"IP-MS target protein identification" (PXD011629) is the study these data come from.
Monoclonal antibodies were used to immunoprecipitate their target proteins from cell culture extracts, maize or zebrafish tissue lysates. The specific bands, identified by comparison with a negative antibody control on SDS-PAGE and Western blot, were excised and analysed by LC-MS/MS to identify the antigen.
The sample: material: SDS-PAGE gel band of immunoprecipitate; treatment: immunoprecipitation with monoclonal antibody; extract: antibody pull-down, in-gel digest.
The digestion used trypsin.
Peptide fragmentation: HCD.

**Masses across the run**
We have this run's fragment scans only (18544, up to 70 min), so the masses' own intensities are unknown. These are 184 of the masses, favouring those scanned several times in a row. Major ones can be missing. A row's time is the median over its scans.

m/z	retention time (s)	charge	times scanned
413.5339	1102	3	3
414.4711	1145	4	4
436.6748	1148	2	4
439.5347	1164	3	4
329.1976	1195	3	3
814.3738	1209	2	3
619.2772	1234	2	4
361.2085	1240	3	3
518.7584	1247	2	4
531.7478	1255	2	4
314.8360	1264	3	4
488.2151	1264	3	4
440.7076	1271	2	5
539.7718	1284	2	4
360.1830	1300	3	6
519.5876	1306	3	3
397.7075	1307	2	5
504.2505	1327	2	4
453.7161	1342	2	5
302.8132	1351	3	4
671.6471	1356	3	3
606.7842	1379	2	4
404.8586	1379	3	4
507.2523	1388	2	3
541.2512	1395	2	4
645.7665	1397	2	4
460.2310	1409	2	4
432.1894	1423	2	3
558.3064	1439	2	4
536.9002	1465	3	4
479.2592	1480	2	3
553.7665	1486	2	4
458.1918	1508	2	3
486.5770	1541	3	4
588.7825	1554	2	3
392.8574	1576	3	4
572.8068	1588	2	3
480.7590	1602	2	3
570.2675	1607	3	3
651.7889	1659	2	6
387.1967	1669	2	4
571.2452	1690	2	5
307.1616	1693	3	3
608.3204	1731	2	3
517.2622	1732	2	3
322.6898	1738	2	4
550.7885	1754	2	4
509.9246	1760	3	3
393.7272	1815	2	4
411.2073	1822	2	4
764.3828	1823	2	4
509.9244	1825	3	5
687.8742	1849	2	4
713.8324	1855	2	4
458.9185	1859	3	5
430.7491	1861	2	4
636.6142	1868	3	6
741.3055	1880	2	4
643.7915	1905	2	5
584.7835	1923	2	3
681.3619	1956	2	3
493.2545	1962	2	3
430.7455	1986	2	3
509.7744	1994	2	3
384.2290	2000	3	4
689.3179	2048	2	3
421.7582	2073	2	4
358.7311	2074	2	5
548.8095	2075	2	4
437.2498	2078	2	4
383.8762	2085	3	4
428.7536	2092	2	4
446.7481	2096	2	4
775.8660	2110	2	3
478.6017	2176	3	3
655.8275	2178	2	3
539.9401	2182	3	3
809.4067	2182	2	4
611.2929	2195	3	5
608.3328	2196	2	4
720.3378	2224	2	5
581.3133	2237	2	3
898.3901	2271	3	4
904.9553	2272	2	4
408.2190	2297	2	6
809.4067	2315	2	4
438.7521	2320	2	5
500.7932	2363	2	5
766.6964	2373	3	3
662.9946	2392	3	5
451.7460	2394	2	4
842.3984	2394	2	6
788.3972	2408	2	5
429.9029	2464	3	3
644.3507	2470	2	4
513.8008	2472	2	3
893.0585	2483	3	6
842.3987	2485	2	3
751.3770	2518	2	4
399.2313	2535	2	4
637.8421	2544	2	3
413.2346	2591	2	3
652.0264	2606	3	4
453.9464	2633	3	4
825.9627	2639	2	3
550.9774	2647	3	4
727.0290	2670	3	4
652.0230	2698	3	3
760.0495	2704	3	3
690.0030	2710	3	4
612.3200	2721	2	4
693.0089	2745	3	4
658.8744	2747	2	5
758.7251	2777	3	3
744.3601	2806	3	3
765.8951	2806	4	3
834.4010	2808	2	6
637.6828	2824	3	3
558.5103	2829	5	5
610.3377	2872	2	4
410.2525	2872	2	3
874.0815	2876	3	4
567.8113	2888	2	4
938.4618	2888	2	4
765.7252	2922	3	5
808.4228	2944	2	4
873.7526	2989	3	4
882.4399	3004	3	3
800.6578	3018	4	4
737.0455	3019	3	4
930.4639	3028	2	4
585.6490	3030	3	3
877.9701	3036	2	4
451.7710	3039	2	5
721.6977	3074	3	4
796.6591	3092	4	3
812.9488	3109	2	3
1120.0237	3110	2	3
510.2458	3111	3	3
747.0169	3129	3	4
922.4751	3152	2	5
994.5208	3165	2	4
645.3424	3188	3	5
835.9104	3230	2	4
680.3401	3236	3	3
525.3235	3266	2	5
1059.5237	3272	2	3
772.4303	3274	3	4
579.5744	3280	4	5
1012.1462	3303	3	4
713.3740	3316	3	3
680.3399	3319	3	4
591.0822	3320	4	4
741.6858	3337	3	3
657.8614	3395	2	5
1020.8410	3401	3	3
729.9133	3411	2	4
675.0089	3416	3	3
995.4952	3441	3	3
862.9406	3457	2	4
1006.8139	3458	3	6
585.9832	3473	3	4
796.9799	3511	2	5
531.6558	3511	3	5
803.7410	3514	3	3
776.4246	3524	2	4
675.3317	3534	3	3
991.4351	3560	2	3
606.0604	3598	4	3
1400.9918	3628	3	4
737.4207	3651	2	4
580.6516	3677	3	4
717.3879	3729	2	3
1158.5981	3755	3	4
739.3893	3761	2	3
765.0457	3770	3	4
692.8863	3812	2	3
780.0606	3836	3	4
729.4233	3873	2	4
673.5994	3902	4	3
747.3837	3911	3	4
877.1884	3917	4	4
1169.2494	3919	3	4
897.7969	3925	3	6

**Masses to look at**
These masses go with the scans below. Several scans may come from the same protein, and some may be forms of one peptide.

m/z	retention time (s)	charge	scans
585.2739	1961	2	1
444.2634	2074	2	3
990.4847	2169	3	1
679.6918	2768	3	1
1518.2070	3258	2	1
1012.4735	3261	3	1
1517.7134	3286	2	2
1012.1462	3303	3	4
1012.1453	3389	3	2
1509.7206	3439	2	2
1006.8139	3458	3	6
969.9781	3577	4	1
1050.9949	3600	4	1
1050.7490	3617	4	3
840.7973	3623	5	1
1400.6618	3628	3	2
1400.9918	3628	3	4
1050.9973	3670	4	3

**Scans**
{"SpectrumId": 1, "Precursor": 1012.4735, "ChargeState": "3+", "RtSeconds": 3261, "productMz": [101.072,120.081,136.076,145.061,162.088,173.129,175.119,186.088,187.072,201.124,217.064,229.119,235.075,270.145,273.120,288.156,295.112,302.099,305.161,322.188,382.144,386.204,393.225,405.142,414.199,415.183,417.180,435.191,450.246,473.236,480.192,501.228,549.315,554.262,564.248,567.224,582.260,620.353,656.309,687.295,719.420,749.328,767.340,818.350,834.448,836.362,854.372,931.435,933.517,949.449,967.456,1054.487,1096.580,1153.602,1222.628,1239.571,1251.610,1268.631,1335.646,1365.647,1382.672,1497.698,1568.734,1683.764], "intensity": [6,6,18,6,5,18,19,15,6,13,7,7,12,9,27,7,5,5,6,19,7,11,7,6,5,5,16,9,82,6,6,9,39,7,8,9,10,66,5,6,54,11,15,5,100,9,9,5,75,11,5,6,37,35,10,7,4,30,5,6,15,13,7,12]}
Hits:
1. SLSM[Oxidation]FGQSISGQIDADNN[Deamidated]GYVDVAVGAFR (prob. 98%)
Protein: Integrin alpha-4 (ITGA4, P13612, Homo sapiens)
Identified fragments:
  101.072 immonium Q
  120.081 immonium F
  136.076 immonium Y
  145.061 internal SG
  173.129 a2
  175.119 y1
  186.088 internal GQ
  187.072 internal DA
  201.124 b2
  217.064 internal SM[Oxidation]-H2O
  229.119 internal ID
  235.075 internal SM[Oxidation]
  270.145 b3-H2O
  273.120 internal GQS
  288.156 b3
  295.112 internal M[Oxidation]F
  302.099 internal DAD
  305.161 y2-NH3
  322.188 y2
  382.144 internal SM[Oxidation]F
  386.204 internal GQSI
  393.225 y3
  414.199 internal GQID
  415.183 internal IDAD
  417.180 b4-H2O
  435.191 b4
  450.246 y4
  480.192 internal M[Oxidation]FGQ
  549.315 y5
  554.262 a5
  564.248 b5-H2O
  582.260 b5
  620.353 y6
  719.420 y7
  749.328 b7-H2O
  767.340 b7
  834.448 y8
  836.362 b8-H2O
  854.372 b8
  933.517 y9
  949.449 b9-H2O
  967.456 b9
  1054.487 b10
  1096.580 y10
  1153.602 y11
  1239.571 b12
  1251.610 y12-NH3
  1268.631 y12
  1365.647 y13-NH3
  1382.672 y13
  1497.698 y14
  1568.734 y15
  1683.764 y16

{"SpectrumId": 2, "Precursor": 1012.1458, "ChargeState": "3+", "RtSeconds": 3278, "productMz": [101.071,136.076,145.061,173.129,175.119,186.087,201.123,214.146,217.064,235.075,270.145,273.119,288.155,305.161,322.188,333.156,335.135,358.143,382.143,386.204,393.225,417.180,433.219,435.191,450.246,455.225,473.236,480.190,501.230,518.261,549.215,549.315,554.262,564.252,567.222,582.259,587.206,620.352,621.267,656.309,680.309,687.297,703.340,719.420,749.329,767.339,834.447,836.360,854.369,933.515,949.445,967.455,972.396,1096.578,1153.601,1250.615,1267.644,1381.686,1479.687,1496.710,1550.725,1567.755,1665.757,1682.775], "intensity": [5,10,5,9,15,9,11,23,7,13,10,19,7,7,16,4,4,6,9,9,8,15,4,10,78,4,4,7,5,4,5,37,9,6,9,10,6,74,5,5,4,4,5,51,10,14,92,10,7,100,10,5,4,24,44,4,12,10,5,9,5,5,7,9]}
Against scan 1, the neutral mass is about 0.98 Da lighter. The peaks in common include that scan's y4, y5, y6, y7, y8, y9, y10 and y11. Moved by the same mass: that scan's y12 to 1267.644, y13 to 1381.686, y14 to 1496.710, y15 to 1567.755, y16 to 1682.775.
Hits:
1. SLSM[Oxidation]FGQSISGQIDADNNGYVDVAVGAFR (prob. 99%)
Protein: Integrin alpha-4 (ITGA4, P13612, Homo sapiens)
Identified fragments:
  101.071 immonium Q
  136.076 immonium Y
  145.061 internal SG
  173.129 a2
  175.119 y1
  186.087 internal GQ
  201.123 b2
  217.064 internal SM[Oxidation]-H2O
  235.075 internal SM[Oxidation]
  270.145 b3-H2O
  273.119 internal GQS
  288.155 b3
  305.161 y2-NH3
  322.188 y2
  333.156 internal FGQ
  335.135 internal NGY
  382.143 internal SM[Oxidation]F
  386.204 internal GQSI
  393.225 y3
  417.180 b4-H2O
  433.219 y4-NH3
  435.191 b4
  450.246 y4
  480.190 internal M[Oxidation]FGQ
  518.261 b5-CH4SO
  549.315 y5
  554.262 a5
  564.252 b5-H2O
  582.259 b5
  620.352 y6
  621.267 b6-H2O
  703.340 b7-CH4SO
  719.420 y7
  749.329 b7-H2O
  767.339 b7
  834.447 y8
  836.360 b8-H2O
  854.369 b8
  933.515 y9
  949.445 b9-H2O
  967.455 b9
  1096.578 y10
  1153.601 y11
  1250.615 y12-NH3
  1267.644 y12
  1381.686 y13
  1479.687 y14-NH3
  1496.710 y14
  1550.725 y15-NH3
  1567.755 y15
  1665.757 y16-NH3
  1682.775 y16

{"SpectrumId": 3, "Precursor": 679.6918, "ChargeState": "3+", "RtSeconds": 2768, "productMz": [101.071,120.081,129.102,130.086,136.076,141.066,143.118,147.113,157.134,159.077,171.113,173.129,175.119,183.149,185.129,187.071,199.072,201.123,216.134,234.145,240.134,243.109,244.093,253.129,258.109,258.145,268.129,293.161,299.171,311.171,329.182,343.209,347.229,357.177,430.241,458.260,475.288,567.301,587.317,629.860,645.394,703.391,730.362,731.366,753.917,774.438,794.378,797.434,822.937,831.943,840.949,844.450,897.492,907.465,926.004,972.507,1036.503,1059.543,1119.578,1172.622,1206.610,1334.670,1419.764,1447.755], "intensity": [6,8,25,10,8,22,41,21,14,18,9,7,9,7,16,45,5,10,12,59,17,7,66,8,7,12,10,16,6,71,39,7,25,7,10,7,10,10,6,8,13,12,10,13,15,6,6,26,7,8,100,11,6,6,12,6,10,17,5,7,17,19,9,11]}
Hits:
1. ADGISSTFSQRIEGLQISK (prob. 99%)
Protein: Integrin alpha-4 (ITGA4, P13612, Homo sapiens)
Identified fragments:
  101.071 immonium Q
  120.081 immonium F
  129.102 y1-H2O
  130.086 y1-NH3
  143.118 internal GI-CO
  147.113 y1
  159.077 a2
  171.113 internal GI
  173.129 internal IS-CO
  187.071 b2
  201.123 internal IS
  216.134 y2-H2O
  234.145 y2
  240.134 internal GIS-H2O
  244.093 b3
  258.145 internal GIS
  299.171 internal GLQ
  329.182 a4
  347.229 y3
  357.177 b4
  458.260 y4-NH3
  475.288 y4
  629.860 y11(2+)
  645.394 y6
  703.391 y12(2+)
  753.917 y13(2+)
  774.438 y7
  797.434 y14(2+)
  831.943 y15-H2O(2+)
  840.949 y15(2+)
  897.492 y16(2+)
  926.004 y17(2+)

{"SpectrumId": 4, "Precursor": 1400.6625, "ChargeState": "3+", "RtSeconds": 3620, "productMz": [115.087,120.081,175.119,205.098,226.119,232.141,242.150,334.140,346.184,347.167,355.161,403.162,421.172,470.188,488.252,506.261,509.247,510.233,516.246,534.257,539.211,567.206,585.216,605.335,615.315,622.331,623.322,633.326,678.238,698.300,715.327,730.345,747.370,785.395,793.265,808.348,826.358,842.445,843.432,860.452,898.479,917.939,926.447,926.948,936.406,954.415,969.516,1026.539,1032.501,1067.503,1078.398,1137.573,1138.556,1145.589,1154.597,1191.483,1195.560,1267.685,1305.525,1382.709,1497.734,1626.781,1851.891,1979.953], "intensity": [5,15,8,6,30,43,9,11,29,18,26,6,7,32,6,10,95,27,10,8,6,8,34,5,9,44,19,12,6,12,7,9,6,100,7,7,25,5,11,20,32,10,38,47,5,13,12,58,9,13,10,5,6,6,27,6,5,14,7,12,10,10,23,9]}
Hits:
1. FGESIVNLGDIDNDGFEDVAIGAPQEDDLQGAIYIYNGR (prob. 99%)
Protein: Integrin alpha-4 (ITGA4, P13612, Homo sapiens)
Identified fragments:
  120.081 immonium F
  175.119 y1
  205.098 b2
  226.119 internal PQ
  232.141 y2
  242.150 internal LQ
  334.140 b3
  346.184 y3
  355.161 internal PQE
  403.162 b4-H2O
  421.172 b4
  470.188 internal PQED
  506.261 a5
  509.247 y4
  516.246 b5-H2O
  534.257 b5
  585.216 internal PQEDD
  605.335 a6
  615.315 b6-H2O
  622.331 y5
  633.326 b6
  698.300 internal PQEDDL
  730.345 b7-NH3
  747.370 b7
  785.395 y6
  842.445 b8-H2O
  843.432 b8-NH3
  860.452 b8
  898.479 y7
  917.939 y16-NH3(2+)
  926.447 y16(2+)
  926.948 y16(2+) isotope
  969.516 y8
  1026.539 y9
  1032.501 b10
  1137.573 y10-NH3
  1145.589 b11
  1154.597 y10
  1267.685 y11
  1382.709 y12
  1497.734 y13
  1626.781 y14
  1851.891 y16
  1979.953 y18

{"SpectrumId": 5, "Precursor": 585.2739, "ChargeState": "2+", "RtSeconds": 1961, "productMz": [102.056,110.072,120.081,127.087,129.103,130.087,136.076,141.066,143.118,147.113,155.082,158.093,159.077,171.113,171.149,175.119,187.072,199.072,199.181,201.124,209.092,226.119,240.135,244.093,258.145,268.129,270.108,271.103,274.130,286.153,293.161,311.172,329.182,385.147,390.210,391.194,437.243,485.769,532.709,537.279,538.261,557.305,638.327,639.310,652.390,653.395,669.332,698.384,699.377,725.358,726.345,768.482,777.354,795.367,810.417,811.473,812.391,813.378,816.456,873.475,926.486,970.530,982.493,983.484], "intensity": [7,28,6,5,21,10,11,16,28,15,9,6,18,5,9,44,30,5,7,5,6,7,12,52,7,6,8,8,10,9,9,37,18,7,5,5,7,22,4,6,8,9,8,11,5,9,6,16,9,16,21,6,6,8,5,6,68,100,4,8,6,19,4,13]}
Hits:
1. ADGISSTFSQ[Deamidated]R (prob. 75%)
2. none of these (prob. 25%)
Protein: Integrin alpha-4 (ITGA4, P13612, Homo sapiens), if the peptide is right
Identified fragments:
  120.081 immonium F
  158.093 y1-NH3
  159.077 a2
  175.119 y1
  187.072 b2
  240.135 internal GIS-H2O
  244.093 b3
  258.145 internal GIS
  286.153 y2-H2O
  391.194 y3
  538.261 y4
  639.310 y5
  726.345 y6
  795.367 y7-H2O
  813.378 y7
  983.484 y9

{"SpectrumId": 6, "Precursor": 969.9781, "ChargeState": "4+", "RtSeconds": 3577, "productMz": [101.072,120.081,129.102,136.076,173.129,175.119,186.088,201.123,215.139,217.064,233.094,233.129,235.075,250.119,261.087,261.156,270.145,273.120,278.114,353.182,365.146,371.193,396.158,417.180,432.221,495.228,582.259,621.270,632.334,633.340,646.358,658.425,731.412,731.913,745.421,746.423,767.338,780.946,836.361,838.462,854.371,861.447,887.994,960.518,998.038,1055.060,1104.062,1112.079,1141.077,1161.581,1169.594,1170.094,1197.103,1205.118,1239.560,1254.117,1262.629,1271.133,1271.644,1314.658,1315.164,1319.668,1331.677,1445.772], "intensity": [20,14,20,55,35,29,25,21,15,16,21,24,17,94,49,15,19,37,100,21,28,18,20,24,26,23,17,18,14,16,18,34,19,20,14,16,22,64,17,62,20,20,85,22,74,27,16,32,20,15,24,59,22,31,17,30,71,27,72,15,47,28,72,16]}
Hits:
1. SLSM[Oxidation]FGQSISGQIDADNNGYVDVAVGAFRSDSAVLLR via the M+1 peak (prob. 99%)
Protein: Integrin alpha-4 (ITGA4, P13612, Homo sapiens)
Identified fragments:
  101.072 immonium Q
  120.081 immonium F
  136.076 immonium Y
  173.129 a2
  175.119 y1
  186.088 internal GQ
  201.123 b2
  217.064 internal SM[Oxidation]-H2O
  235.075 internal SM[Oxidation]
  270.145 b3-H2O
  273.120 internal GQS
  371.193 b4-CH4SO
  417.180 b4-H2O
  495.228 internal LSM[Oxidation]F
  582.259 b5
  621.270 b6-H2O
  646.358 y12(2+)
  658.425 y6
  731.412 y14(2+)
  731.913 y14(2+) isotope
  767.338 b7
  780.946 y15(2+)
  836.361 b8-H2O
  838.462 y16(2+)
  854.371 b8
  887.994 y17(2+)
  960.518 y18-H2O(2+)
  998.038 y19(2+)
  1055.060 y20(2+)
  1112.079 y21(2+)
  1169.594 y22(2+)
  1170.094 y22(2+) isotope
  1205.118 y23(2+)
  1239.560 b12
  1254.117 y24-NH3(2+)
  1262.629 y24(2+)

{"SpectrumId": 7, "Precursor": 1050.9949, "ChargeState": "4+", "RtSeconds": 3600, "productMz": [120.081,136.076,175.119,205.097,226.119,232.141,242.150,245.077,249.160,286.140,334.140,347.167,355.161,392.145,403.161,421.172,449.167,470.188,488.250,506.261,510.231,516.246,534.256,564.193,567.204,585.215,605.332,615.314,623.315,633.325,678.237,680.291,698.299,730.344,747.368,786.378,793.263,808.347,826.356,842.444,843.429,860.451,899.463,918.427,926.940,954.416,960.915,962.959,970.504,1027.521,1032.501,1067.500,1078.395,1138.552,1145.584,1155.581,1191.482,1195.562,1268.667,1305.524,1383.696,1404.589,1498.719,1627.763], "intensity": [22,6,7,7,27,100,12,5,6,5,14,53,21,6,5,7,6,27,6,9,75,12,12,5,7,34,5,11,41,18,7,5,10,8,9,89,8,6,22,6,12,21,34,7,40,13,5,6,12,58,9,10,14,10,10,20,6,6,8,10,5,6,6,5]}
Compared with scan 4, the neutral mass is about 0.98 Da heavier. The peaks in common include that scan's b5, b6, b7, b8, b10, b11, y1 and y2. Moved by the same mass: that scan's y3 to 347.167, y4 to 510.231, y5 to 623.315, y6 to 786.378, y7 to 899.463.
Hits:
1. FGESIVNLGDIDNDGFEDVAIGAPQEDDLQGAIYIYN[Deamidated]GR (prob. 99%)
Protein: Integrin alpha-4 (ITGA4, P13612, Homo sapiens)
Identified fragments:
  120.081 immonium F
  136.076 immonium Y
  175.119 y1
  205.097 b2
  226.119 internal PQ
  232.141 y2
  242.150 internal LQ
  245.077 internal ED
  286.140 internal LGD
  334.140 b3
  347.167 y3
  355.161 internal PQE
  392.145 internal FED
  403.161 b4-H2O
  421.172 b4
  449.167 internal DGFE
  470.188 internal PQED
  506.261 a5
  510.231 y4
  516.246 b5-H2O
  534.256 b5
  585.215 internal PQEDD
  605.332 a6
  615.314 b6-H2O
  623.315 y5
  633.325 b6
  698.299 internal PQEDDL
  730.344 b7-NH3
  747.368 b7
  786.378 y6
  842.444 b8-H2O
  843.429 b8-NH3
  860.451 b8
  899.463 y7
  918.427 y16-NH3(2+)
  926.940 y16(2+)
  970.504 y8
  1027.521 y9
  1032.501 b10
  1138.552 y10-NH3
  1145.584 b11
  1155.581 y10
  1268.667 y11
  1383.696 y12
  1498.719 y13
  1627.763 y14

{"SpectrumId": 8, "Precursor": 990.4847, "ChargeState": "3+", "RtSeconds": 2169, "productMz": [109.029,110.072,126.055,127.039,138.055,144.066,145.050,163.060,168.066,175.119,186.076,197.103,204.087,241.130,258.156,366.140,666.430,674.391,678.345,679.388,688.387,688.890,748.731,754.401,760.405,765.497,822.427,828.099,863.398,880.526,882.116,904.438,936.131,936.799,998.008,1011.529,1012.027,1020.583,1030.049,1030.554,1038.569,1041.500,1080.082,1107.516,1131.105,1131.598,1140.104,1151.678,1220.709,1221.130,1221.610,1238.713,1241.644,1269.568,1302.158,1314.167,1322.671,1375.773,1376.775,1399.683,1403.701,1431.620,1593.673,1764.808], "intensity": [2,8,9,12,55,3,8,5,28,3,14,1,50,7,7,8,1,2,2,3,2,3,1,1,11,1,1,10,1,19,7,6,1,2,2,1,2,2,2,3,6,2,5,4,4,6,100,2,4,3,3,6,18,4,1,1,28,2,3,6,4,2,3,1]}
Hits:
1. TRPVVIVDASLSHPESVN[Glycan:HexNAc2Hex3]R via the M+1 peak (prob. 90%)
Protein: Integrin alpha-4 (ITGA4, P13612, Homo sapiens)
Identified fragments:
  110.072 immonium H
  138.055 oxonium HexNAc fragment
  144.066 oxonium HexNAc fragment
  168.066 oxonium HexNAc-2H2O
  175.119 y1
  186.076 oxonium HexNAc-H2O
  204.087 oxonium HexNAc
  241.130 b2-NH3
  258.156 b2
  366.140 oxonium HexHexNAc
  666.430 b6
  679.388 b13-H2O(2+)
  688.387 b13(2+)
  688.890 b13(2+) isotope
  760.405 Y1(3+)
  765.497 b7
  828.099 Y2(3+)
  880.526 b8
  882.116 Y3(3+)
  936.131 Y4(3+)
  1020.583 b10-H2O
  1038.569 Y0(2+)
  1140.104 Y1(2+)
  1151.678 b11
  1220.709 b12-H2O
  1238.713 b12
  1241.644 Y2(2+)
  1322.671 Y3(2+)
  1375.773 b13
  1376.775 b13 isotope
  1403.701 Y4(2+)

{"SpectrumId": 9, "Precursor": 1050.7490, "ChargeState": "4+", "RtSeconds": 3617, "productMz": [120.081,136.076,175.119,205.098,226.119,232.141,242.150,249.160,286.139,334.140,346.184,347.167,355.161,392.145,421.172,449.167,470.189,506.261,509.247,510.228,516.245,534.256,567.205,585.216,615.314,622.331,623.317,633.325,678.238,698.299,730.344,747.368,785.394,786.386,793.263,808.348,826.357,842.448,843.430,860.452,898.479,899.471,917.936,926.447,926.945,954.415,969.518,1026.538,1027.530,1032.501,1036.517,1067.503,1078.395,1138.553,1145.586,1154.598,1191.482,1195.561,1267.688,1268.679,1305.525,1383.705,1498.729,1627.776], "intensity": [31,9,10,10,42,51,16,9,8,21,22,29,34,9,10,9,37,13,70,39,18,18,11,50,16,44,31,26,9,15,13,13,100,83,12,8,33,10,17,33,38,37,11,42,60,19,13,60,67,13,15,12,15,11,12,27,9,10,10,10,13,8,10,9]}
Same neutral mass as scan 4, at another charge and at about the same time. Shared peaks include that scan's y5, y6, y7, y8, y9, y10, y11 and y16(2+).
Hits:
1. FGESIVNLGDIDNDGFEDVAIGAPQEDDLQGAIYIYNGR (prob. 99%)
Protein: Integrin alpha-4 (ITGA4, P13612, Homo sapiens)
Identified fragments:
  120.081 immonium F
  136.076 immonium Y
  175.119 y1
  205.098 b2
  226.119 internal PQ
  232.141 y2
  242.150 internal LQ
  286.139 internal LGD
  334.140 b3
  346.184 y3
  355.161 internal PQE
  392.145 internal FED
  421.172 b4
  449.167 internal DGFE
  470.189 internal PQED
  506.261 a5
  509.247 y4
  516.245 b5-H2O
  534.256 b5
  585.216 internal PQEDD
  615.314 b6-H2O
  622.331 y5
  633.325 b6
  698.299 internal PQEDDL
  730.344 b7-NH3
  747.368 b7
  785.394 y6
  842.448 b8-H2O
  843.430 b8-NH3
  860.452 b8
  898.479 y7
  899.471 b9-H2O
  917.936 y16-NH3(2+)
  926.447 y16(2+)
  926.945 y16(2+) isotope
  969.518 y8
  1026.538 y9
  1032.501 b10
  1145.586 b11
  1154.598 y10
  1267.688 y11

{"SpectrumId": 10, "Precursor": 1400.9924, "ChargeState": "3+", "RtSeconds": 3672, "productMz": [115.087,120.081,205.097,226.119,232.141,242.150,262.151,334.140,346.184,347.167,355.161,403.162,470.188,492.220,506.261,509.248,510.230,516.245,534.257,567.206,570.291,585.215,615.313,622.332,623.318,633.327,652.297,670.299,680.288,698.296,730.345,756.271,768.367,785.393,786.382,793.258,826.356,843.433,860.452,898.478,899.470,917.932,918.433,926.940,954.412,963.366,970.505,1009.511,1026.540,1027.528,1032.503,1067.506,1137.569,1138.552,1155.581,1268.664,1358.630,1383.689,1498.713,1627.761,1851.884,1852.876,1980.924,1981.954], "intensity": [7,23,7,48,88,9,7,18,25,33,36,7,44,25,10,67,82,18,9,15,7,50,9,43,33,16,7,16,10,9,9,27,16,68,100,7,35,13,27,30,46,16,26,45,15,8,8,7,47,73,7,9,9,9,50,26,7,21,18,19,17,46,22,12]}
Hits:
1. FGESIVNLGDIDNDGFEDVAIGAPQEDDLQGAIYIYN[Deamidated]GR (prob. 30%)
2. FGESIVNLGDIDNDGFEDVAIGAPQEDDLQ[Deamidated]GAIYIYNGR (prob. 15%)
3. none of these (prob. 55%)
Protein: Integrin alpha-4 (ITGA4, P13612, Homo sapiens), if the peptide is right
Identified fragments under the best match:
  120.081 immonium F
  205.097 b2
  226.119 internal PQ
  232.141 y2
  242.150 internal LQ
  334.140 b3
  347.167 y3
  355.161 internal PQE
  403.162 b4-H2O
  470.188 internal PQED
  492.220 y4-H2O
  506.261 a5
  510.230 y4
  516.245 b5-H2O
  534.257 b5
  585.215 internal PQEDD
  615.313 b6-H2O
  623.318 y5
  633.327 b6
  698.296 internal PQEDDL
  730.345 b7-NH3
  786.382 y6
  843.433 b8-NH3
  860.452 b8
  899.470 y7
  917.932 y16-H2O(2+)
  918.433 y16-NH3(2+)
  926.940 y16(2+)
  970.505 y8
  1027.528 y9
  1032.503 b10
  1138.552 y10-NH3
  1155.581 y10
  1268.664 y11
  1383.689 y12
  1498.713 y13
  1627.761 y14
  1852.876 y16
  1980.924 y18

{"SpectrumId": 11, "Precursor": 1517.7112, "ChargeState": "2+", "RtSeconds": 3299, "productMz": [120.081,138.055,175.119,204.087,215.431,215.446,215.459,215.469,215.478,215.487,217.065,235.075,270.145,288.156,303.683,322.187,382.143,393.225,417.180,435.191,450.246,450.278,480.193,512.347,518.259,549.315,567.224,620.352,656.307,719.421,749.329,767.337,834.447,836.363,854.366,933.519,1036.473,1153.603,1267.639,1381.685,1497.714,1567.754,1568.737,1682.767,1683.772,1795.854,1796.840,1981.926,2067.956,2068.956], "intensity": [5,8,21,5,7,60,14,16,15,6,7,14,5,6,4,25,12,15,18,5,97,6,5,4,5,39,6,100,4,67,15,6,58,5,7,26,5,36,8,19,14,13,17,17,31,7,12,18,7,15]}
Same neutral mass as scan 2, in a different charge state and at about the same time. The peaks in common include scan 2's y7, y8, y9, y11, y12, y13, y15 and y16.
Hits:
1. SLSM[Oxidation]FGQSISGQIDADNNGYVDVAVGAFR (prob. 99%)
Protein: Integrin alpha-4 (ITGA4, P13612, Homo sapiens)
Identified fragments:
  120.081 immonium F
  175.119 y1
  217.065 internal SM[Oxidation]-H2O
  235.075 internal SM[Oxidation]
  270.145 b3-H2O
  288.156 b3
  322.187 y2
  382.143 internal SM[Oxidation]F
  393.225 y3
  417.180 b4-H2O
  435.191 b4
  450.246 y4
  480.193 internal M[Oxidation]FGQ
  518.259 b5-CH4SO
  549.315 y5
  620.352 y6
  719.421 y7
  749.329 b7-H2O
  767.337 b7
  834.447 y8
  836.363 b8-H2O
  854.366 b8
  933.519 y9
  1036.473 b10-H2O
  1153.603 y11
  1267.639 y12
  1381.685 y13
  1567.754 y15
  1682.767 y16
  1683.772 y16 isotope
  1795.854 y17
  2067.956 y20
  2068.956 y20 isotope

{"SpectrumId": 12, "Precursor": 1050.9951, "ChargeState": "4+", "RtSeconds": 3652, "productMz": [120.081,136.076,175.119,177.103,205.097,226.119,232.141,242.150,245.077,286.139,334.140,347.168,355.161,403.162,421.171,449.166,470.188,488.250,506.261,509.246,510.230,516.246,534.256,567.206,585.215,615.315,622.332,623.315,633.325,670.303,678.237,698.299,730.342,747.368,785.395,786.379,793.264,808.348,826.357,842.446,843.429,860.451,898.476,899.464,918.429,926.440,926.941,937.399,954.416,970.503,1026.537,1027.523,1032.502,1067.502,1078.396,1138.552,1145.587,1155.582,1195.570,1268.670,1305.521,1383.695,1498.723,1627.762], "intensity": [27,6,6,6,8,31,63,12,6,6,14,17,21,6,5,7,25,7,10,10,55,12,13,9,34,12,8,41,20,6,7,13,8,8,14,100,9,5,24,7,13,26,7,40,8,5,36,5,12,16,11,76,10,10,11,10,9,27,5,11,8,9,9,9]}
The same precursor as scan 7. Shared peaks include scan 7's y8, y9, y10, y11, y12, y13, y14 and y16(2+).
Hits:
1. FGESIVNLGDIDNDGFEDVAIGAPQEDDLQGAIYIYN[Deamidated]GR (prob. 99%)
Protein: Integrin alpha-4 (ITGA4, P13612, Homo sapiens)
Identified fragments:
  120.081 immonium F
  136.076 immonium Y
  175.119 y1
  177.103 a2
  205.097 b2
  226.119 internal PQ
  232.141 y2
  242.150 internal LQ
  245.077 internal ED
  286.139 internal LGD
  334.140 b3
  347.168 y3
  355.161 internal PQE
  403.162 b4-H2O
  421.171 b4
  449.166 internal DGFE
  470.188 internal PQED
  506.261 a5
  510.230 y4
  516.246 b5-H2O
  534.256 b5
  585.215 internal PQEDD
  615.315 b6-H2O
  623.315 y5
  633.325 b6
  698.299 internal PQEDDL
  730.342 b7-NH3
  747.368 b7
  786.379 y6
  842.446 b8-H2O
  843.429 b8-NH3
  860.451 b8
  899.464 y7
  918.429 y16-NH3(2+)
  926.941 y16(2+)
  970.503 y8
  1027.523 y9
  1032.502 b10
  1138.552 y10-NH3
  1145.587 b11
  1155.582 y10
  1268.670 y11
  1383.695 y12
  1498.723 y13
  1627.762 y14

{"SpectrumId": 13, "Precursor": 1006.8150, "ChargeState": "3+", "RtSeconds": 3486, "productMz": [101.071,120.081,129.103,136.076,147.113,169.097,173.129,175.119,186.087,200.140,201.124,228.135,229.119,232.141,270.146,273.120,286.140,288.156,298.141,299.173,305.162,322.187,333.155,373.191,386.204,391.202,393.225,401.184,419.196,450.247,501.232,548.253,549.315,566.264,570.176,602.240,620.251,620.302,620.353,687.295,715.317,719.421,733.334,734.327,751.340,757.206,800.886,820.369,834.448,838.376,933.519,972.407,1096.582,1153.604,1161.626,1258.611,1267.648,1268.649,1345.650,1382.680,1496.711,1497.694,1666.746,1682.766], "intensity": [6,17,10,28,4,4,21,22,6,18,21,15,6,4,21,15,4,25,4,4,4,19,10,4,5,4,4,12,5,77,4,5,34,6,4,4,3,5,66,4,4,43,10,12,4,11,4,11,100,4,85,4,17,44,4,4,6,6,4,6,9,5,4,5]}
Relative to scan 11, the neutral mass is about 15.98 Da lighter. Shared peaks include scan 11's y5, y6, y7, y8, y9, y11, y12 and y16. Moved by the same mass: scan 11's b4 to 419.196, b7 to 751.340, b8 to 838.376.
Hits:
1. SLSMFGQSISGQIDADNNGYVDVAVGAFR (prob. 99%)
Protein: Integrin alpha-4 (ITGA4, P13612, Homo sapiens)
Identified fragments:
  101.071 immonium Q
  120.081 immonium F
  136.076 immonium Y
  173.129 a2
  175.119 y1
  186.087 internal GQ
  201.124 b2
  228.135 internal AVG
  229.119 internal ID
  270.146 b3-H2O
  273.120 internal GQS
  286.140 internal DVA
  288.156 b3
  299.173 internal GQI
  305.162 y2-NH3
  322.187 y2
  333.155 internal FGQ
  386.204 internal GQSI
  391.202 a4
  393.225 y3
  401.184 b4-H2O
  419.196 b4
  450.247 y4
  548.253 b5-H2O
  549.315 y5
  566.264 b5
  620.353 y6
  719.421 y7
  733.334 b7-H2O
  751.340 b7
  820.369 b8-H2O
  834.448 y8
  838.376 b8
  933.519 y9
  1096.582 y10
  1153.604 y11
  1267.648 y12
  1268.649 y12 isotope
  1496.711 y14
  1682.766 y16

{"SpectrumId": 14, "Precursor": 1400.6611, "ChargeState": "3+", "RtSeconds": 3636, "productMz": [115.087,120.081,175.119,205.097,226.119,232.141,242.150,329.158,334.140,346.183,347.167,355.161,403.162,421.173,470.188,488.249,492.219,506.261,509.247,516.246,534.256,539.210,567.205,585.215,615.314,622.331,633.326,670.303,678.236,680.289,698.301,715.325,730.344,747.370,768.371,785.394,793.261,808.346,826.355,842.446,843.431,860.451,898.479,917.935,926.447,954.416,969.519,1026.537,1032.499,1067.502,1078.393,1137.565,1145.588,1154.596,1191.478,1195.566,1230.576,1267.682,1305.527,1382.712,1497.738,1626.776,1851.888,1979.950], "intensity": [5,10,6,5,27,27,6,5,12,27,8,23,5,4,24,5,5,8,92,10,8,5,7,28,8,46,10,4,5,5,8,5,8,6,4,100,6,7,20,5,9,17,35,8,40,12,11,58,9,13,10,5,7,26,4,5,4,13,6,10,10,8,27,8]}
Same precursor as scan 4 and at about the same time. Shared peaks include scan 4's y10, y11, y12, y13, y14, y16, y16(2+) and y18.
Hits:
1. FGESIVNLGDIDNDGFEDVAIGAPQEDDLQGAIYIYNGR (prob. 99%)
Protein: Integrin alpha-4 (ITGA4, P13612, Homo sapiens)
Identified fragments:
  120.081 immonium F
  175.119 y1
  205.097 b2
  226.119 internal PQ
  232.141 y2
  242.150 internal LQ
  329.158 y3-NH3
  334.140 b3
  346.183 y3
  355.161 internal PQE
  403.162 b4-H2O
  421.173 b4
  470.188 internal PQED
  492.219 y4-NH3
  506.261 a5
  509.247 y4
  516.246 b5-H2O
  534.256 b5
  585.215 internal PQEDD
  615.314 b6-H2O
  622.331 y5
  633.326 b6
  698.301 internal PQEDDL
  730.344 b7-NH3
  747.370 b7
  768.371 y6-NH3
  785.394 y6
  842.446 b8-H2O
  843.431 b8-NH3
  860.451 b8
  898.479 y7
  917.935 y16-NH3(2+)
  926.447 y16(2+)
  969.519 y8
  1026.537 y9
  1032.499 b10
  1137.565 y10-NH3
  1145.588 b11
  1154.596 y10
  1267.682 y11
  1382.712 y12
  1497.738 y13
  1626.776 y14
  1851.888 y16
  1979.950 y18

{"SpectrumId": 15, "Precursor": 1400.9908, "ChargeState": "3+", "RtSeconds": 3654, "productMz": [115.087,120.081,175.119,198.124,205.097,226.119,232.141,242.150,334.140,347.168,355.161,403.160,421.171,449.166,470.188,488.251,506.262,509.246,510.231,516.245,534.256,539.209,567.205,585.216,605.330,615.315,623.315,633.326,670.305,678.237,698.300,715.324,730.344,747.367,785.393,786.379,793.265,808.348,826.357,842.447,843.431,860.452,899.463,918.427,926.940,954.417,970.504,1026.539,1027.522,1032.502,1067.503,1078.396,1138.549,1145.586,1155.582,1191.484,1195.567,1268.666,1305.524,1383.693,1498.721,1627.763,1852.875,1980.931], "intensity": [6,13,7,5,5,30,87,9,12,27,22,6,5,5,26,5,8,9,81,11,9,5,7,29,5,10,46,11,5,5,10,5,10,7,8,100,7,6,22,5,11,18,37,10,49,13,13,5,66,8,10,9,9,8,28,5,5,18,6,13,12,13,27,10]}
The same neutral mass as scan 7, at another charge. Shared peaks include scan 7's y8, y9, y10, y11, y12, y13, y14 and y16(2+).
Hits:
1. FGESIVNLGDIDNDGFEDVAIGAPQEDDLQGAIYIYN[Deamidated]GR (prob. 99%)
Protein: Integrin alpha-4 (ITGA4, P13612, Homo sapiens)
Identified fragments:
  120.081 immonium F
  175.119 y1
  198.124 internal PQ-CO
  205.097 b2
  226.119 internal PQ
  232.141 y2
  242.150 internal LQ
  334.140 b3
  347.168 y3
  355.161 internal PQE
  403.160 b4-H2O
  421.171 b4
  449.166 internal DGFE
  470.188 internal PQED
  506.262 a5
  510.231 y4
  516.245 b5-H2O
  534.256 b5
  585.216 internal PQEDD
  605.330 a6
  615.315 b6-H2O
  623.315 y5
  633.326 b6
  698.300 internal PQEDDL
  730.344 b7-NH3
  747.367 b7
  786.379 y6
  842.447 b8-H2O
  843.431 b8-NH3
  860.452 b8
  899.463 y7
  918.427 y16-NH3(2+)
  926.940 y16(2+)
  970.504 y8
  1027.522 y9
  1032.502 b10
  1138.549 y10-NH3
  1145.586 b11
  1155.582 y10
  1268.666 y11
  1383.693 y12
  1498.721 y13
  1627.763 y14
  1852.875 y16
  1980.931 y18

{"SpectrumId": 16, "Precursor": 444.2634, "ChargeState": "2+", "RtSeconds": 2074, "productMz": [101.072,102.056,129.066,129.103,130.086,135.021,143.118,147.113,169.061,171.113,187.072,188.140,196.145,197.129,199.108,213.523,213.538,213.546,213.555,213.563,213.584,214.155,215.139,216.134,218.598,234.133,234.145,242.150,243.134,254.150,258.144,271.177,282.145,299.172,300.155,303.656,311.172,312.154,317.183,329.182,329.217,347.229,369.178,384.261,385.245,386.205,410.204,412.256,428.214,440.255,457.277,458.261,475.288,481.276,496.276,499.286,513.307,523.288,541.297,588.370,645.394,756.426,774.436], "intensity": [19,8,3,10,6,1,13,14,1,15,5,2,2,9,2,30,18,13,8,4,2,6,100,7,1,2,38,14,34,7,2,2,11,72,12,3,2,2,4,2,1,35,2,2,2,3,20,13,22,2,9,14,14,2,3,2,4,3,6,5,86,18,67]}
Compared with scan 3, this peptide measures about 1149.54 Da lighter. Shared peaks include that scan's y1, y2, y3, y4, y6 and y7.
Hits:
1. IEGLQISK (prob. 99%)
Protein: Integrin alpha-4 (ITGA4, P13612, Homo sapiens)
Identified fragments:
  101.072 immonium Q
  102.056 immonium E
  129.103 y1-H2O
  130.086 y1-NH3
  143.118 internal GL-CO
  147.113 y1
  169.061 internal EG-H2O
  171.113 internal GL
  187.072 internal EG
  214.155 internal LQ-CO
  215.139 a2
  216.134 y2-H2O
  234.145 y2
  242.150 internal LQ
  243.134 b2
  282.145 b3-H2O
  299.172 internal GLQ
  300.155 b3
  311.172 internal QIS-H2O
  329.182 internal QIS
  329.217 y3-H2O
  347.229 y3
  412.256 internal GLQI
  428.214 internal EGLQ
  457.277 y4-H2O
  458.261 y4-NH3
  475.288 y4
  513.307 a5
  523.288 b5-H2O
  541.297 b5
  588.370 y5
  645.394 y6
  756.426 y7-H2O
  774.436 y7

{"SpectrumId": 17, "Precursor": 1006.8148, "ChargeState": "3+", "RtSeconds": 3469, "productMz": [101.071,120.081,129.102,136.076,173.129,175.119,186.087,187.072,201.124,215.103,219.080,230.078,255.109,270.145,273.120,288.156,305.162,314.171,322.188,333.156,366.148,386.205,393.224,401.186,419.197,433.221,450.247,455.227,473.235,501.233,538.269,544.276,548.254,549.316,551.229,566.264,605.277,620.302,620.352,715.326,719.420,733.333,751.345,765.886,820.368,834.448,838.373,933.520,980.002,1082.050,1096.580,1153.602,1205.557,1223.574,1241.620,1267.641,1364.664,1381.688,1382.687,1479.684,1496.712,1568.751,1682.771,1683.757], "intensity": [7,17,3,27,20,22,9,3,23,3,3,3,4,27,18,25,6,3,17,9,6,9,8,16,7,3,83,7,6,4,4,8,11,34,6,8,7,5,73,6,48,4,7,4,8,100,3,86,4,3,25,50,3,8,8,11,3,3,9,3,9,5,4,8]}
Same precursor as scan 13 and at about the same time. The peaks in common include scan 13's y7, y8, y9, y10, y11, y12, y14 and y16.
Hits:
1. SLSMFGQSISGQIDADNNGYVDVAVGAFR (prob. 99%)
Protein: Integrin alpha-4 (ITGA4, P13612, Homo sapiens)
Identified fragments:
  101.071 immonium Q
  120.081 immonium F
  136.076 immonium Y
  173.129 a2
  175.119 y1
  186.087 internal GQ
  187.072 internal DA
  201.124 b2
  215.103 internal VD
  219.080 internal SM
  230.078 internal DN
  255.109 internal GQS-H2O
  270.145 b3-H2O
  273.120 internal GQS
  288.156 b3
  305.162 y2-NH3
  314.171 internal VDV
  322.188 y2
  333.156 internal FGQ
  366.148 internal SMF
  386.205 internal GQSI
  393.224 y3
  401.186 b4-H2O
  419.197 b4
  433.221 y4-NH3
  450.247 y4
  538.269 a5
  548.254 b5-H2O
  549.316 y5
  566.264 b5
  605.277 b6-H2O
  620.352 y6
  719.420 y7
  733.333 b7-H2O
  751.345 b7
  820.368 b8-H2O
  834.448 y8
  838.373 b8
  933.520 y9
  1096.580 y10
  1153.602 y11
  1205.557 b12-H2O
  1223.574 b12
  1267.641 y12
  1364.664 y13-NH3
  1381.688 y13
  1479.684 y14-NH3
  1496.712 y14
  1682.771 y16

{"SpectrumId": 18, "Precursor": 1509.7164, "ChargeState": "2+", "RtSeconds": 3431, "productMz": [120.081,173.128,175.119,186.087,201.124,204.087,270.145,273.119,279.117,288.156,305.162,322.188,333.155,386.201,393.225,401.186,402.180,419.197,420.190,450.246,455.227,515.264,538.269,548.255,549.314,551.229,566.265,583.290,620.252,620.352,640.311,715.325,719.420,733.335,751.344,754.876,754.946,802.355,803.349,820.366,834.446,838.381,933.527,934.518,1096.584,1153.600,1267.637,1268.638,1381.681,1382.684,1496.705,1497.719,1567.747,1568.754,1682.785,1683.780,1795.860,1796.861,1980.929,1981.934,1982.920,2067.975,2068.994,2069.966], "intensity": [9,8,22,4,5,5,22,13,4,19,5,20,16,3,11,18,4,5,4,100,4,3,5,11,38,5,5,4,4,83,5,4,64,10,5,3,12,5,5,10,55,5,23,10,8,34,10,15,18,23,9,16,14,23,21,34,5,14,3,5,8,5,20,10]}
The same neutral mass as scan 17, at another charge. Shared peaks include that scan's y7, y8, y10, y11, y12, y13, y14 and y16.
Hits:
1. SLSMFGQSISGQIDADNNGYVDVAVGAFR (prob. 99%)
Protein: Integrin alpha-4 (ITGA4, P13612, Homo sapiens)
Identified fragments:
  120.081 immonium F
  173.128 a2
  175.119 y1
  186.087 internal GQ
  201.124 b2
  270.145 b3-H2O
  273.119 internal GQS
  279.117 internal MF
  288.156 b3
  305.162 y2-NH3
  322.188 y2
  333.155 internal FGQ
  386.201 internal GQSI
  393.225 y3
  401.186 b4-H2O
  419.197 b4
  420.190 internal FGQS
  450.246 y4
  538.269 a5
  548.255 b5-H2O
  549.314 y5
  566.265 b5
  620.352 y6
  719.420 y7
  733.335 b7-H2O
  751.344 b7
  820.366 b8-H2O
  834.446 y8
  838.381 b8
  1096.584 y10
  1153.600 y11
  1267.637 y12
  1381.681 y13
  1382.684 y13 isotope
  1496.705 y14
  1497.719 y14 isotope
  1567.747 y15
  1568.754 y15 isotope
  1682.785 y16
  1683.780 y16 isotope
  1795.860 y17
  1980.929 y19
  1981.934 y19 isotope
  2067.975 y20

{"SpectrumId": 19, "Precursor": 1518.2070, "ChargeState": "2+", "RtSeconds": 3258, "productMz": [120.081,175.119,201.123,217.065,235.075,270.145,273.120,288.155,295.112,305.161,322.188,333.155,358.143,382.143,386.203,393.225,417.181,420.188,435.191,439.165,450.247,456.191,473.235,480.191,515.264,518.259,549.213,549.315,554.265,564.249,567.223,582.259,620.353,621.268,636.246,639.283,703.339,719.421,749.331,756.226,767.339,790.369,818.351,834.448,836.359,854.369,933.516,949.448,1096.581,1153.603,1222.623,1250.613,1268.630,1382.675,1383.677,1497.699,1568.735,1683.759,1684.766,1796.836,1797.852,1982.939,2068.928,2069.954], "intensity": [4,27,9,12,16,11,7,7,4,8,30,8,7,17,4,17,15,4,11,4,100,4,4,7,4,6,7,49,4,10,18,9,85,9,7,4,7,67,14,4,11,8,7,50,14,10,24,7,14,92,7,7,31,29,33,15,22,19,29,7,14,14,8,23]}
Same neutral mass as scan 1, in a different charge state and at about the same time. The peaks in common include that scan's y9, y10, y11, y12, y13, y14, y15 and y16.
Hits:
1. SLSM[Oxidation]FGQSISGQIDADNN[Deamidated]GYVDVAVGAFR (prob. 99%)
Protein: Integrin alpha-4 (ITGA4, P13612, Homo sapiens)
Identified fragments:
  120.081 immonium F
  175.119 y1
  201.123 b2
  217.065 internal SM[Oxidation]-H2O
  235.075 internal SM[Oxidation]
  270.145 b3-H2O
  273.120 internal GQS
  288.155 b3
  295.112 internal M[Oxidation]F
  305.161 y2-NH3
  322.188 y2
  333.155 internal FGQ
  382.143 internal SM[Oxidation]F
  386.203 internal GQSI
  393.225 y3
  417.181 b4-H2O
  420.188 internal FGQS
  435.191 b4
  439.165 internal SM[Oxidation]FG
  450.247 y4
  480.191 internal M[Oxidation]FGQ
  518.259 b5-CH4SO
  549.315 y5
  554.265 a5
  564.249 b5-H2O
  582.259 b5
  620.353 y6
  621.268 b6-H2O
  639.283 b6
  703.339 b7-CH4SO
  719.421 y7
  749.331 b7-H2O
  767.339 b7
  790.369 b8-CH4SO
  834.448 y8
  836.359 b8-H2O
  854.369 b8
  933.516 y9
  949.448 b9-H2O
  1096.581 y10
  1153.603 y11
  1250.613 y12-H2O
  1268.630 y12
  1382.675 y13
  1383.677 y13 isotope
  1497.699 y14
  1568.735 y15
  1683.759 y16
  1684.766 y16 isotope
  1796.836 y17
  1797.852 y17 isotope

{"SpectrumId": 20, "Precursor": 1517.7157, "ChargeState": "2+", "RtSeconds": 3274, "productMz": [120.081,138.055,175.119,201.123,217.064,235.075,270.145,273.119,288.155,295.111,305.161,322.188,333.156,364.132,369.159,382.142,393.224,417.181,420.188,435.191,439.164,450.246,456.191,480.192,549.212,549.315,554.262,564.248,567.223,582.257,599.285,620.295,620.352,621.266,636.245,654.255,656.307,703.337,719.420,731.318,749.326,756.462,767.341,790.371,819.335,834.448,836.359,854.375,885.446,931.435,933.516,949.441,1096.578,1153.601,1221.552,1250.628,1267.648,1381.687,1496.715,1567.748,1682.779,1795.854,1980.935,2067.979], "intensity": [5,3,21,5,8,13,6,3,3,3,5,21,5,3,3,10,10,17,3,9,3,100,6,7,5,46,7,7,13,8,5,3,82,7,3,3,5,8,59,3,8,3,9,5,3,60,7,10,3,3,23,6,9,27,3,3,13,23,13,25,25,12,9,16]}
The same neutral mass as scan 2, at another charge and at about the same time. Recurring here: that scan's y9, y10, y11, y12, y13, y14, y15 and y16.
Hits:
1. SLSM[Oxidation]FGQSISGQIDADNNGYVDVAVGAFR (prob. 99%)
Protein: Integrin alpha-4 (ITGA4, P13612, Homo sapiens)
Identified fragments:
  120.081 immonium F
  175.119 y1
  201.123 b2
  217.064 internal SM[Oxidation]-H2O
  235.075 internal SM[Oxidation]
  270.145 b3-H2O
  273.119 internal GQS
  288.155 b3
  295.111 internal M[Oxidation]F
  305.161 y2-NH3
  322.188 y2
  333.156 internal FGQ
  364.132 internal SM[Oxidation]F-H2O
  382.142 internal SM[Oxidation]F
  393.224 y3
  417.181 b4-H2O
  420.188 internal FGQS
  435.191 b4
  439.164 internal SM[Oxidation]FG
  450.246 y4
  480.192 internal M[Oxidation]FGQ
  549.315 y5
  554.262 a5
  564.248 b5-H2O
  582.257 b5
  620.352 y6
  621.266 b6-H2O
  703.337 b7-CH4SO
  719.420 y7
  749.326 b7-H2O
  767.341 b7
  790.371 b8-CH4SO
  834.448 y8
  836.359 b8-H2O
  854.375 b8
  933.516 y9
  949.441 b9-H2O
  1096.578 y10
  1153.601 y11
  1221.552 b12-H2O
  1250.628 y12-NH3
  1267.648 y12
  1381.687 y13
  1496.715 y14
  1567.748 y15
  1682.779 y16
  1795.854 y17
  1980.935 y19
  2067.979 y20

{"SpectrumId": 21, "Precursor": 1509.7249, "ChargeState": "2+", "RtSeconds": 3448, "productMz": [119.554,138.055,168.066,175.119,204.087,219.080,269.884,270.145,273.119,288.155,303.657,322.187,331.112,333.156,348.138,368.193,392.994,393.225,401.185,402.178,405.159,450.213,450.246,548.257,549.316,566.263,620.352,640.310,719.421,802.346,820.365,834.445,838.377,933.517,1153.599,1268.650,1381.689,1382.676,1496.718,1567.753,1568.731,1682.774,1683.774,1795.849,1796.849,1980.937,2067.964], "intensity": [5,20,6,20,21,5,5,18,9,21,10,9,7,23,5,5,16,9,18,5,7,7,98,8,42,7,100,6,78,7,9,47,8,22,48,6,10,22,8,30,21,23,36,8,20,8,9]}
The same neutral mass as scan 13, at another charge. Recurring here: scan 13's y5, y6, y7, y8, y9, y11, y14 and y16.
Hits:
1. SLSMFGQSISGQIDADNNGYVDVAVGAFR (prob. 90%)
Protein: Integrin alpha-4 (ITGA4, P13612, Homo sapiens)
Identified fragments:
  175.119 y1
  219.080 internal SM
  270.145 b3-H2O
  273.119 internal GQS
  288.155 b3
  322.187 y2
  333.156 internal FGQ
  393.225 y3
  401.185 b4-H2O
  450.246 y4
  548.257 b5-H2O
  549.316 y5
  566.263 b5
  620.352 y6
  719.421 y7
  820.365 b8-H2O
  834.445 y8
  838.377 b8
  933.517 y9
  1153.599 y11
  1381.689 y13
  1496.718 y14
  1567.753 y15
  1682.774 y16
  1683.774 y16 isotope
  1795.849 y17
  1980.937 y19
  2067.964 y20

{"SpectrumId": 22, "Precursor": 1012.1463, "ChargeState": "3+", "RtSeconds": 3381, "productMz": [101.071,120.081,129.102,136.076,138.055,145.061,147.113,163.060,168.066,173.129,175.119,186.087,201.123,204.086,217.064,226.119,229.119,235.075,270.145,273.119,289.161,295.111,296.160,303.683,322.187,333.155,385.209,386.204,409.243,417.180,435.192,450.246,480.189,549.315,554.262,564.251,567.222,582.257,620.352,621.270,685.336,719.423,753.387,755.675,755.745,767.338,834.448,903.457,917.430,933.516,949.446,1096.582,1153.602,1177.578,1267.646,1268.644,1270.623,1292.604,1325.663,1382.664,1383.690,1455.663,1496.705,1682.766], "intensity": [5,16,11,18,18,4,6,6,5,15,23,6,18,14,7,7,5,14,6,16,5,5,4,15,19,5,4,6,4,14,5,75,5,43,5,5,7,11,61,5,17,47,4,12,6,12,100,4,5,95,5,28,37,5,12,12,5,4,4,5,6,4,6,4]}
The same neutral mass as scan 20, at another charge, but 2 min later. Shared peaks include scan 20's y7, y8, y9, y10, y11, y12, y14 and y16.
Hits:
1. SLSM[Oxidation]FGQSISGQIDADNNGYVDVAVGAFR (prob. 99%)
Protein: Integrin alpha-4 (ITGA4, P13612, Homo sapiens)
Identified fragments:
  101.071 immonium Q
  120.081 immonium F
  136.076 immonium Y
  145.061 internal SG
  173.129 a2
  175.119 y1
  186.087 internal GQ
  201.123 b2
  217.064 internal SM[Oxidation]-H2O
  229.119 internal ID
  235.075 internal SM[Oxidation]
  270.145 b3-H2O
  273.119 internal GQS
  295.111 internal M[Oxidation]F
  322.187 y2
  333.155 internal FGQ
  385.209 internal VDVA
  386.204 internal GQSI
  417.180 b4-H2O
  435.192 b4
  450.246 y4
  480.189 internal M[Oxidation]FGQ
  549.315 y5
  554.262 a5
  564.251 b5-H2O
  582.257 b5
  620.352 y6
  621.270 b6-H2O
  719.423 y7
  767.338 b7
  834.448 y8
  903.457 b9-CH4SO
  933.516 y9
  949.446 b9-H2O
  1096.582 y10
  1153.602 y11
  1267.646 y12
  1268.644 y12 isotope
  1496.705 y14
  1682.766 y16

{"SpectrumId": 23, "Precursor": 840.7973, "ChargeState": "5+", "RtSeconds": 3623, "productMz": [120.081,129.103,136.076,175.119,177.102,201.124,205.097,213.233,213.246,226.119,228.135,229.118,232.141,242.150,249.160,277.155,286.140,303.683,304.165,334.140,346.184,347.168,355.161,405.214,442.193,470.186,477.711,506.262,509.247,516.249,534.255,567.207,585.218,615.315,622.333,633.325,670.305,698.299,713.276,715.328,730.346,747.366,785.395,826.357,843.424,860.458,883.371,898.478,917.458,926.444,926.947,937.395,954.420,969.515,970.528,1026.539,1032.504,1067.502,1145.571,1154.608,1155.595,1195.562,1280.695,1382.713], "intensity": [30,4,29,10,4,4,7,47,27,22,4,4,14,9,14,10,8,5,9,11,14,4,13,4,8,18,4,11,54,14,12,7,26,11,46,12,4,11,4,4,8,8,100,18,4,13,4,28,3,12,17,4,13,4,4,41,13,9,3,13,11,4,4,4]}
The same neutral mass as scan 14, in a different charge state and at about the same time. The peaks in common include that scan's y5, y6, y7, y8, y9, y10, y12 and y16(2+).
Hits:
1. FGESIVNLGDIDNDGFEDVAIGAPQEDDLQGAIYIYNGR (prob. 99%)
Protein: Integrin alpha-4 (ITGA4, P13612, Homo sapiens)
Identified fragments:
  120.081 immonium F
  136.076 immonium Y
  175.119 y1
  177.102 a2
  201.124 internal SI
  205.097 b2
  226.119 internal PQ
  228.135 internal NL
  229.118 internal DI
  232.141 y2
  242.150 internal LQ
  249.160 internal IY-CO
  277.155 internal IY
  286.140 internal LGD
  334.140 b3
  346.184 y3
  355.161 internal PQE
  405.214 internal GAIY
  470.186 internal PQED
  506.262 a5
  509.247 y4
  516.249 b5-H2O
  534.255 b5
  585.218 internal PQEDD
  615.315 b6-H2O
  622.333 y5
  633.325 b6
  698.299 internal PQEDDL
  730.346 b7-NH3
  747.366 b7
  785.395 y6
  843.424 b8-NH3
  860.458 b8
  898.478 y7
  926.444 y16(2+)
  926.947 y16(2+) isotope
  969.515 y8
  1026.539 y9
  1032.504 b10
  1145.571 b11
  1154.608 y10
  1382.713 y12

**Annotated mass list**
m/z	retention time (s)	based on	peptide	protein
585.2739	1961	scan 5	ADGISSTFSQ[Deamidated]R (uncertain)	ITGA4, if the peptide is right
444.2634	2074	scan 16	IEGLQISK	ITGA4
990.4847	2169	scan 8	TRPVVIVDASLSHPESVN[Glycan:HexNAc2Hex3]R via the M+1 peak	ITGA4
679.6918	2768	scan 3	ADGISSTFSQRIEGLQISK	ITGA4
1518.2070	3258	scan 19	SLSM[Oxidation]FGQSISGQIDADNN[Deamidated]GYVDVAVGAFR	ITGA4
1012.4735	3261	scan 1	SLSM[Oxidation]FGQSISGQIDADNN[Deamidated]GYVDVAVGAFR	ITGA4
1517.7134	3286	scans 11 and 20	SLSM[Oxidation]FGQSISGQIDADNNGYVDVAVGAFR	ITGA4
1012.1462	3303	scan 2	SLSM[Oxidation]FGQSISGQIDADNNGYVDVAVGAFR	ITGA4
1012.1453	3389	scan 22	SLSM[Oxidation]FGQSISGQIDADNNGYVDVAVGAFR	ITGA4
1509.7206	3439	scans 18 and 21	SLSMFGQSISGQIDADNNGYVDVAVGAFR	ITGA4
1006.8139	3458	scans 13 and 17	SLSMFGQSISGQIDADNNGYVDVAVGAFR	ITGA4
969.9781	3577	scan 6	SLSM[Oxidation]FGQSISGQIDADNNGYVDVAVGAFRSDSAVLLR via the M+1 peak	ITGA4
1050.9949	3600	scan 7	FGESIVNLGDIDNDGFEDVAIGAPQEDDLQGAIYIYN[Deamidated]GR	ITGA4
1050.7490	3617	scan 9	FGESIVNLGDIDNDGFEDVAIGAPQEDDLQGAIYIYNGR	ITGA4
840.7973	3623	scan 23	FGESIVNLGDIDNDGFEDVAIGAPQEDDLQGAIYIYNGR	ITGA4
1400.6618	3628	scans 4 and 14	FGESIVNLGDIDNDGFEDVAIGAPQEDDLQGAIYIYNGR	ITGA4
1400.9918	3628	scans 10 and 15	FGESIVNLGDIDNDGFEDVAIGAPQEDDLQGAIYIYN[Deamidated]GR	ITGA4
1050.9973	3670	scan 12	FGESIVNLGDIDNDGFEDVAIGAPQEDDLQGAIYIYN[Deamidated]GR	ITGA4

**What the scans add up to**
- Scans 1, 2, 3, 4, 6, 7, 8, 9, 11, 12, 13, 14, 15, 16, 17, 18, 19, 20, 21, 22 and 23: 6 peptides of Integrin alpha-4 (ITGA4, P13612, Homo sapiens). These scans cover residues 368-481 of its 1032 residues. Scans 5 and 10 may belong here too.